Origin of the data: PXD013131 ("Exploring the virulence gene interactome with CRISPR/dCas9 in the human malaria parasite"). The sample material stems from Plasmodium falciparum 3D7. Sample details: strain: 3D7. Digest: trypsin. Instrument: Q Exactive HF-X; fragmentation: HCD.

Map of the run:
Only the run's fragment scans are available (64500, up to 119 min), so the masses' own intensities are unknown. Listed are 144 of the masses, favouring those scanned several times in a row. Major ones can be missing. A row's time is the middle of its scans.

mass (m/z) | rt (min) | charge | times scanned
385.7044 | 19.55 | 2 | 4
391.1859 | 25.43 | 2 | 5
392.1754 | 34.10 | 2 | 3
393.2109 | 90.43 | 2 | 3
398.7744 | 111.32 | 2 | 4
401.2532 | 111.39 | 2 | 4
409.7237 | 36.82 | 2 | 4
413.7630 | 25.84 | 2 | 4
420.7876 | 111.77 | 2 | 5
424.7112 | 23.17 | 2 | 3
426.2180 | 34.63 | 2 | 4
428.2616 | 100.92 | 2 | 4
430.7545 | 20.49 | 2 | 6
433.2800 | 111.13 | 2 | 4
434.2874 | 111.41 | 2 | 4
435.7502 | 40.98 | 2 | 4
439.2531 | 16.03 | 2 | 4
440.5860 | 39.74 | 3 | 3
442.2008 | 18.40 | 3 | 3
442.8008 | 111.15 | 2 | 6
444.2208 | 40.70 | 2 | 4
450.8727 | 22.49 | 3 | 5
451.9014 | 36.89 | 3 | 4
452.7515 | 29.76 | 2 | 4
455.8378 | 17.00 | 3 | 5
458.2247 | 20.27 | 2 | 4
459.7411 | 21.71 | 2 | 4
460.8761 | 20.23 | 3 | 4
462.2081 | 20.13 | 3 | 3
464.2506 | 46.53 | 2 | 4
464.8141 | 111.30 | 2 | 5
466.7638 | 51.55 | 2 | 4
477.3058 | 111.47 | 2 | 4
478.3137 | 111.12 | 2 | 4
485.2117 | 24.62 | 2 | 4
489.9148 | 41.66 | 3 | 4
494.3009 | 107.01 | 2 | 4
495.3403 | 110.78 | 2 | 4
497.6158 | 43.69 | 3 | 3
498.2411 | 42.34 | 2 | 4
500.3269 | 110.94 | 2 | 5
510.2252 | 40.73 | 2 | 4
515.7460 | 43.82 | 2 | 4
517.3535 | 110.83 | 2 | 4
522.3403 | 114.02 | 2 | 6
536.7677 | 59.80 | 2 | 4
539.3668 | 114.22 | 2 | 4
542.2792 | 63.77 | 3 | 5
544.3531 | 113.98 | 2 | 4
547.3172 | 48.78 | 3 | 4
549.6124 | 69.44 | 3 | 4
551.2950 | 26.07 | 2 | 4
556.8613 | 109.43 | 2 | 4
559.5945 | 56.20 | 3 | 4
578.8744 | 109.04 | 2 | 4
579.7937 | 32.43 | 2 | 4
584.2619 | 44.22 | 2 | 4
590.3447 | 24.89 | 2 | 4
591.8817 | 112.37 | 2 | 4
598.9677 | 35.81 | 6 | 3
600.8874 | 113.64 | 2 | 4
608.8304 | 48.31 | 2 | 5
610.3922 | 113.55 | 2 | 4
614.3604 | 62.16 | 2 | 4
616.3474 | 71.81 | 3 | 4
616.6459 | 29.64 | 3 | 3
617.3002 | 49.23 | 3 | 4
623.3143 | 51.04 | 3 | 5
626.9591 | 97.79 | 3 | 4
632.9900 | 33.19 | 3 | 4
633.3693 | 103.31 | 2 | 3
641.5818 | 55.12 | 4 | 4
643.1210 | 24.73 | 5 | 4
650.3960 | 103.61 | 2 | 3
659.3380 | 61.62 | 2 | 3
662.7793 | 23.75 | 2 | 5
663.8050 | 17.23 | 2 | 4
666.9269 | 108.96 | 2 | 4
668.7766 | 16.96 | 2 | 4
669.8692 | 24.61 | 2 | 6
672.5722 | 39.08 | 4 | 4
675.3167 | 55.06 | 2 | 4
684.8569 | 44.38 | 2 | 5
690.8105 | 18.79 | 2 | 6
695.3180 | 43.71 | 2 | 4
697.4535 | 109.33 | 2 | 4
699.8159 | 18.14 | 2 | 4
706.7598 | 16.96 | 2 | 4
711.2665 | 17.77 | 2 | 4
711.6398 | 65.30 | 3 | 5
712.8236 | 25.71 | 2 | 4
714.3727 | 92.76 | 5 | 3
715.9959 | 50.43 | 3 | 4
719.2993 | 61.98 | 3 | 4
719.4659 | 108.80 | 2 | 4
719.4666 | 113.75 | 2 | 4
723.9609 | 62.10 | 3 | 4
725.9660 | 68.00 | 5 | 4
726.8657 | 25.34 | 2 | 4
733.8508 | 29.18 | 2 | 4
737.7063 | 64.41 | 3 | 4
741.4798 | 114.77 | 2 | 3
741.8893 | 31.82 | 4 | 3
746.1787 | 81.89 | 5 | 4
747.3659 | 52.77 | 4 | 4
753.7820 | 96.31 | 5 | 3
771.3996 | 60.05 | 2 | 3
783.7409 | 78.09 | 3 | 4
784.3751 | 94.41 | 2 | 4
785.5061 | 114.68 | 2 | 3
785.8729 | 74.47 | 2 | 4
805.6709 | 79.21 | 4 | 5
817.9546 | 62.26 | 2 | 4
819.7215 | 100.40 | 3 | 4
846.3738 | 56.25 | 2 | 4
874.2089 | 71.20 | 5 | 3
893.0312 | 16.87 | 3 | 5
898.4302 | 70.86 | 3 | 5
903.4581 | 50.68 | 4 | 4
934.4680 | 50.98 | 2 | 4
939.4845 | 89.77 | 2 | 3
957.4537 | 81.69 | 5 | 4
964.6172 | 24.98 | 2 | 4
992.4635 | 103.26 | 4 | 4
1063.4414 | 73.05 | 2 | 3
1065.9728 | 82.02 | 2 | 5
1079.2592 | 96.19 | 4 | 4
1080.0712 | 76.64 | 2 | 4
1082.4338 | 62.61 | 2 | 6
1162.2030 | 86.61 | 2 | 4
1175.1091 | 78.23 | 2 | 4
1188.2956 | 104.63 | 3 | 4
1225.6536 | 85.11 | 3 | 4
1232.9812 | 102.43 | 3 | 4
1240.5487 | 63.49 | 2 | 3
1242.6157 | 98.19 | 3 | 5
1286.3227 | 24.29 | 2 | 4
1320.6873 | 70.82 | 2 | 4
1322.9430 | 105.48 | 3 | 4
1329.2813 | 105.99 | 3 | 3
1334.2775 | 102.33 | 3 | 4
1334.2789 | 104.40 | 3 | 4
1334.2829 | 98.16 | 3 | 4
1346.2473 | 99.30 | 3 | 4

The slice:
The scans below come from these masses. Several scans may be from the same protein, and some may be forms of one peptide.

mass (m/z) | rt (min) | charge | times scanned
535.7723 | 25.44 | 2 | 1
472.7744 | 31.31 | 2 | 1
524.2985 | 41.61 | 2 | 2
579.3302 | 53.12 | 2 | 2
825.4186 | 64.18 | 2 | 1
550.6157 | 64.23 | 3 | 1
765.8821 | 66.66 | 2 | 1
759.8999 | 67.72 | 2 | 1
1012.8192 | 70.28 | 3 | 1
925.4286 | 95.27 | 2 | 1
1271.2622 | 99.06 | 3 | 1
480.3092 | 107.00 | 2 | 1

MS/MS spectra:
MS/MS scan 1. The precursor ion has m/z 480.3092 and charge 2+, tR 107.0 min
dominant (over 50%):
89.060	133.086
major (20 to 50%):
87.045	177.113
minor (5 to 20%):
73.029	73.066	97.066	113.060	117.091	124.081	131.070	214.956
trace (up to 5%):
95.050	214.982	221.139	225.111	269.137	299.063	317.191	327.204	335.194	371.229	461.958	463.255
Fragment ions: -
First choice: none found

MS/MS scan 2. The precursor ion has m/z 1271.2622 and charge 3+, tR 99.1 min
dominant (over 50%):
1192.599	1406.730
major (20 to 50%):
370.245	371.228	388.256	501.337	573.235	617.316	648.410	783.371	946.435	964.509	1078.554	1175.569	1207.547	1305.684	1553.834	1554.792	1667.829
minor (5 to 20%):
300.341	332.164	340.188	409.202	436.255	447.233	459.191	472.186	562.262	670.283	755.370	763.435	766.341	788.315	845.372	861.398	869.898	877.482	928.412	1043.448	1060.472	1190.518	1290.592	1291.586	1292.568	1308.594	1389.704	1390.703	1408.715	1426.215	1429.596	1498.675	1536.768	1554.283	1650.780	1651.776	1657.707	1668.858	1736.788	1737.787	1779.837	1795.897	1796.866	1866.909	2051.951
Fragment ions: y3 = 388.26, y4 = 501.34, y5 = 648.41, y6 = 763.44, y7 = 877.48, y8 = 964.51, y9 = 1078.55, y10 = 1192.60, y11 = 1305.68, y12 = 1406.73, y14 = 1667.83, y15 = 1795.90, b4 = 459.19, b5 = 573.24, b6 = 670.28, b7 = 783.37, b8 = 946.44, b9 = 1060.47, b10 = 1207.55, b11 = 1308.59, b14 = 1657.71, y3-H2O = 370.25, y3-NH3 = 371.23, y10-NH3 = 1175.57, y12-NH3 = 1389.70, y13-NH3 = 1536.77, b7-NH3 = 766.34, b9-NH3 = 1043.45, b10-NH3 = 1190.52, b11-H2O = 1290.59, internal-PMEN = 472.19, b11-H2O 13C = 1291.59, y12-NH3 13C = 1390.70
First choice: TPMENPIYNFTSFDSNSAQNFTINNSNDFIQIK
Assignment confidence: secure, 99%

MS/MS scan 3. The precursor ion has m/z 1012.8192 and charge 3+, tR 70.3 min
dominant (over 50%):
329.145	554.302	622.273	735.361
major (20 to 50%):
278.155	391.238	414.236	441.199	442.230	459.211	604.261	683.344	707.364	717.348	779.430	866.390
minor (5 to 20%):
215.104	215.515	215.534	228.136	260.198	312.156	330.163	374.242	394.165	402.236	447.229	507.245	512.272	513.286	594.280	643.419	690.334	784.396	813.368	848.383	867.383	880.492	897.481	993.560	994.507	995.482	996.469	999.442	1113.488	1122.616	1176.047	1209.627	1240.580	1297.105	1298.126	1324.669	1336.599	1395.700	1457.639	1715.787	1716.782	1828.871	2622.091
Fragment ions: y2 = 260.20, y3 = 374.24, y10 = 1209.63, y14 = 1715.79, y15 = 1828.87, y16²⁺ = 996.47, y20²⁺ = 1176.05, y21²⁺ = 1240.58, y22²⁺ = 1297.11, b2 = 215.10, b3 = 329.15, b4 = 442.23, y12-NH3²⁺ = 735.36, a4 = 414.24, y14 13C = 1716.78
First choice: VDNIIESNASYIDNYNDNHINEINIK isolated at M+2
Assignment confidence: probable, 90%

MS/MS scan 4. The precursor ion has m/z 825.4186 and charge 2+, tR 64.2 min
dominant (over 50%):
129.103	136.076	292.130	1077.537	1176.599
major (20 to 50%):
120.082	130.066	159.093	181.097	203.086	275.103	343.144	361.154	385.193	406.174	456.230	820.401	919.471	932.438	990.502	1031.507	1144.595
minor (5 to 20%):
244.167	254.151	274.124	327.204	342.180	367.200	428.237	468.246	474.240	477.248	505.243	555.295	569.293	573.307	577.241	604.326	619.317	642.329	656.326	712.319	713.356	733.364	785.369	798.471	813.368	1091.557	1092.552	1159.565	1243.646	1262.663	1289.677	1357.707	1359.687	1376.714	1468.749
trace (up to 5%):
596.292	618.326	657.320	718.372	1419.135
Fragment ions: y2 = 244.17, y5 = 619.32, y6 = 733.36, y7 = 820.40, y8 = 919.47, y9 = 990.50, y10 = 1077.54, y11 = 1176.60, y12 = 1289.68, y13 = 1376.71, b2 = 203.09, b3 = 274.12, b4 = 361.15, b5 = 474.24, b6 = 573.31, b11 = 1031.51, y1-H2O = 129.10, y11-NH3 = 1159.57, y13-NH3 = 1359.69, b4-H2O = 343.14, b5-H2O = 456.23, b6-H2O = 555.30, b7-H2O = 642.33, b8-H2O = 713.36, immonium F = 120.08
First choice: MAASIVSAVSNFNNPK
Assignment confidence: secure, 99%

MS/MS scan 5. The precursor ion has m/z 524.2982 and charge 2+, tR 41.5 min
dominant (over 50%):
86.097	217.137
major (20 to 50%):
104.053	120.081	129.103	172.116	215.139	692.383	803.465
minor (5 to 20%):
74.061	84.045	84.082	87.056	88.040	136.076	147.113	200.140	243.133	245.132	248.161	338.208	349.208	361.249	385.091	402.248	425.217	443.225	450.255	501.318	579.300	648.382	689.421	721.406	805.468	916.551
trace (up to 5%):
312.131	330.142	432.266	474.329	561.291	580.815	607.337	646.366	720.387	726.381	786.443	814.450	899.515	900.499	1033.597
Fragment ions: y1 = 147.11, y2 = 248.16, y3 = 361.25, y4 = 474.33, y6 = 689.42, y7 = 803.47, y8 = 916.55, b2 = 245.13, y1-H2O = 129.10, y7-NH3 = 786.44, y8-NH3 = 899.52, a2 = 217.14, internal-TL = 215.14, internal-NNT-H2O = 312.13, internal-NNT = 330.14, internal-LNNT = 443.23, immonium T = 74.06, immonium K-NH3 = 84.08, immonium L/I = 86.10, immonium N = 87.06, immonium M = 104.05
First choice: MLNNTLITK
Assignment confidence: secure, 99%

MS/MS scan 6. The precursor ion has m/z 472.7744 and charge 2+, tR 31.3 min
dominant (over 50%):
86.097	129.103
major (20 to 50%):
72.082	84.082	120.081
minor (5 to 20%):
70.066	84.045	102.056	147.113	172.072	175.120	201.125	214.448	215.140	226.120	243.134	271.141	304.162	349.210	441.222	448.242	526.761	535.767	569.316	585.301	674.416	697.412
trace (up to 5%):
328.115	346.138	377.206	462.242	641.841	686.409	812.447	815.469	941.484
Fragment ions: y1 = 147.11, y3 = 377.21, y4 = 448.24, y6 = 674.42, b2 = 172.07, b3 = 271.14, y1-H2O = 129.10, immonium V = 72.08, immonium E-H2O = 84.05, immonium K-NH3 = 84.08, immonium L/I = 86.10, immonium E = 102.06
First choice: NGVIIATEK
Assignment confidence: secure, 98%

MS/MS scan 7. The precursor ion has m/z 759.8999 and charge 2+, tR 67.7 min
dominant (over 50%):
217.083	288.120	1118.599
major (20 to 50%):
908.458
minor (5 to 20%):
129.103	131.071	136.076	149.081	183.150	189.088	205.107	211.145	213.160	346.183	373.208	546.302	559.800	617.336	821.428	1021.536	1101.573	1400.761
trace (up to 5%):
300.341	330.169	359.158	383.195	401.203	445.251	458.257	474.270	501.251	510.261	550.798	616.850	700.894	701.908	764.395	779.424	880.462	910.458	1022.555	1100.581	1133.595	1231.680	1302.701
Fragment ions: y3 = 346.18, y4 = 445.25, y5 = 546.30, y6 = 617.34, y7 = 764.40, y8 = 821.43, y9 = 908.46, y10 = 1021.54, y11 = 1118.60, y11²⁺ = 559.80, y12 = 1231.68, y13 = 1302.70, b2 = 217.08, b3 = 288.12, b4 = 401.20, y11-H2O = 1100.58, y11-NH3 = 1101.57, y11-H2O²⁺ = 550.80, b4-H2O = 383.20, a2 = 189.09, a4 = 373.21, internal-LP-CO = 183.15, internal-LP = 211.15
First choice: SEALPLSGFATVGNR
Assignment confidence: secure, 99%

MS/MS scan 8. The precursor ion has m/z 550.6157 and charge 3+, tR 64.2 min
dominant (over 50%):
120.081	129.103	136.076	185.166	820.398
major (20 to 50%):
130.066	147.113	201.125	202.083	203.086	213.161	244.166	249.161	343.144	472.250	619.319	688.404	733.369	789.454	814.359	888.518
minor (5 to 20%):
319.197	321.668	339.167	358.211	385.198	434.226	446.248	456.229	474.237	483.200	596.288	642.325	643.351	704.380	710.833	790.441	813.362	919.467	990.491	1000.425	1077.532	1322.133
The same neutral mass as scan 4, at another charge and at about the same time. Recurring here: scan 4's b5, y2, y5, y6, y7, y8, y9 and y10.
Fragment ions: y1 = 147.11, y2 = 244.17, y3 = 358.21, y4 = 472.25, y5 = 619.32, y6 = 733.37, y7 = 820.40, y8 = 919.47, y9 = 990.49, y10 = 1077.53, b2 = 203.09, b5 = 474.24, y1-H2O = 129.10, b4-H2O = 343.14, b5-H2O = 456.23, b7-H2O = 642.33, internal-IV-CO = 185.17, internal-SI = 201.13, internal-SN = 202.08, internal-IV = 213.16, immonium F = 120.08
First choice: MAASIVSAVSNFNNPK
Assignment confidence: secure, 99%

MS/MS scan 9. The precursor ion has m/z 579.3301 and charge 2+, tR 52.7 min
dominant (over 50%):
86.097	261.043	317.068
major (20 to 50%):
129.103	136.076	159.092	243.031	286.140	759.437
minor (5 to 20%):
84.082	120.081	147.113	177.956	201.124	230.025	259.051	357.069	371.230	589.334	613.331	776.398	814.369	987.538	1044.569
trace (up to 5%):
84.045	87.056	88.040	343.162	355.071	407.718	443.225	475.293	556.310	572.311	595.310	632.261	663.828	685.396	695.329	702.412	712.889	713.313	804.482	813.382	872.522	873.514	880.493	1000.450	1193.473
Fragment ions: y1 = 147.11, y4 = 475.29, y5 = 589.33, y6 = 702.41, y7 = 759.44, y8 = 872.52, y9 = 987.54, y10 = 1044.57, b3 = 286.14, y1-H2O = 129.10, y5-NH3 = 572.31, y6-NH3 = 685.40, internal-GDIG = 343.16, internal-LNTN = 443.23, immonium K-NH3 = 84.08, immonium L/I = 86.10, immonium N = 87.06, immonium D = 88.04
First choice: IGDIGLNTNLK
Assignment confidence: secure, 99%

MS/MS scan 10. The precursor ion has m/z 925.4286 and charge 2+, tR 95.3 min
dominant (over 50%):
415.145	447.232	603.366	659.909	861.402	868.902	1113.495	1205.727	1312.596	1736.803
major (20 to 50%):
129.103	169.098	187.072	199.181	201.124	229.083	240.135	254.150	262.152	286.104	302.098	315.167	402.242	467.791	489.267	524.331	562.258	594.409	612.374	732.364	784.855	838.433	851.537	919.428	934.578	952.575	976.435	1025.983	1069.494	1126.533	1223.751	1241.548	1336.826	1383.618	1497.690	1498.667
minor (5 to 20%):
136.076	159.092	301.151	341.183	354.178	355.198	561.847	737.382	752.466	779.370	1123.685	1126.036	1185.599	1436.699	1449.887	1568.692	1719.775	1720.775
Fragment ions: y4 = 402.24, y5 = 489.27, y7 = 737.38, y8 = 838.43, y11 = 1185.60, y16 = 1736.80, y16²⁺ = 868.90, b2 = 229.08, b3 = 286.10, b4 = 415.15, y1-H2O = 129.10, y16-NH3 = 1719.78, internal-DGE = 302.10, immonium Y = 136.08, y16-NH3 13C = 1720.78
First choice: (ac)-ADGEYSFSLTTFSPTGK
Assignment confidence: secure, 99%

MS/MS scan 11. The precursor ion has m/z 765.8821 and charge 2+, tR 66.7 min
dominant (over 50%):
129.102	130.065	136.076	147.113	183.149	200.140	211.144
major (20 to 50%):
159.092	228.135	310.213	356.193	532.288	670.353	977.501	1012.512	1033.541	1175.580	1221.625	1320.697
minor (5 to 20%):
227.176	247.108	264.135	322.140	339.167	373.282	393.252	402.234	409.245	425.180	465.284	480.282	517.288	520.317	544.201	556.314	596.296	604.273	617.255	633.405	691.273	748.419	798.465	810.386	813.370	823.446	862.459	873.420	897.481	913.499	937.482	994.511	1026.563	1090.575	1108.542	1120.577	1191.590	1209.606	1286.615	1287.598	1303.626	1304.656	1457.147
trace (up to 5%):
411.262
Fragment ions: y1 = 147.11, y3 = 409.25, y4 = 556.31, y5 = 670.35, y7 = 897.48, y8 = 1012.51, y9 = 1175.58, y10 = 1303.63, b2 = 228.14, b3 = 356.19, y1-H2O = 129.10, y8-H2O = 994.51, y10-NH3 = 1286.62, b3-NH3 = 339.17, b5-NH3 = 617.26, a2 = 200.14, internal-NFY = 425.18, immonium Y = 136.08
First choice: NLQYDNINFYVK
Assignment confidence: secure, 99%

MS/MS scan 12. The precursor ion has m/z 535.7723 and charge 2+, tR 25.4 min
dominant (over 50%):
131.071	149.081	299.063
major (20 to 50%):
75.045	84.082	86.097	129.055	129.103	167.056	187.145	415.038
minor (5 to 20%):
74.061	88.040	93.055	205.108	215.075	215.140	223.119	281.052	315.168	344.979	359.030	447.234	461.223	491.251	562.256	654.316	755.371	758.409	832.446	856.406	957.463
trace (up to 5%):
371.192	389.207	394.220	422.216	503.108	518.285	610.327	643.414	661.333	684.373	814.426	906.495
Fragment ions: y4 = 491.25, y5 = 654.32, y6 = 755.37, y7 = 856.41, y8 = 957.46, b2 = 215.14, y1-H2O = 129.10, a2 = 187.15, immonium T = 74.06, immonium K-NH3 = 84.08, immonium L/I = 86.10, immonium D = 88.04
First choice: LTTTYDQTK
Assignment confidence: secure, 99%

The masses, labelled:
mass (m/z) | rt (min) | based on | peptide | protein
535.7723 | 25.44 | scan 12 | LTTTYDQTK | Ring-exported protein 1 (Q8I2G1)
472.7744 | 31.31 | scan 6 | NGVIIATEK | Proteasome subunit alpha type-2 (C6KST3)
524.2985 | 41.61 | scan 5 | MLNNTLITK | Succinate--CoA ligase [ADP-forming] subunit beta, mitochondrial (Q8ILE9)
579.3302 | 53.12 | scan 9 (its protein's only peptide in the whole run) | IGDIGLNTNLK | phenylalanine--tRNA ligase (Q8I246) (rests on one peptide)
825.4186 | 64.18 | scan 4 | MAASIVSAVSNFNNPK | pdx1
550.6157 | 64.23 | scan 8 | MAASIVSAVSNFNNPK | pdx1
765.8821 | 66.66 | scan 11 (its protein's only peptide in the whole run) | NLQYDNINFYVK | Large ribosomal subunit nuclear export factor, putative (Q8IKQ3) (rests on one peptide)
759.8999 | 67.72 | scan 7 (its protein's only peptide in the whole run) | SEALPLSGFATVGNR | DUF2423 domain-containing protein (Q8I322) (rests on one peptide)
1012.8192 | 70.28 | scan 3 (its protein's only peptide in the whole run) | VDNIIESNASYIDNYNDNHINEINIK isolated at M+2 | Large ribosomal subunit nuclear export factor, putative (Q8IKQ3) (rests on one peptide)
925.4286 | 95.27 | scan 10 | (ac)-ADGEYSFSLTTFSPTGK | Proteasome subunit alpha type-2 (C6KST3)
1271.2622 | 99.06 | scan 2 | TPMENPIYNFTSFDSNSAQNFTINNSNDFIQIK | acetate--CoA ligase (C6KTB4)
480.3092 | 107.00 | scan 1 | unknown | -

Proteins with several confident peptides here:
- Scans 3 and 11: 2 peptides of Large ribosomal subunit nuclear export factor, putative (PF3D7_1457700, Q8IKQ3). These scans cover residues 153-164 and 698-723 of its 1478 residues.
- Scans 6 and 10: 2 peptides of Proteasome subunit alpha type-2 (PF3D7_0608500, C6KST3). These scans cover residues 2-18 and 42-50 of its 235 residues.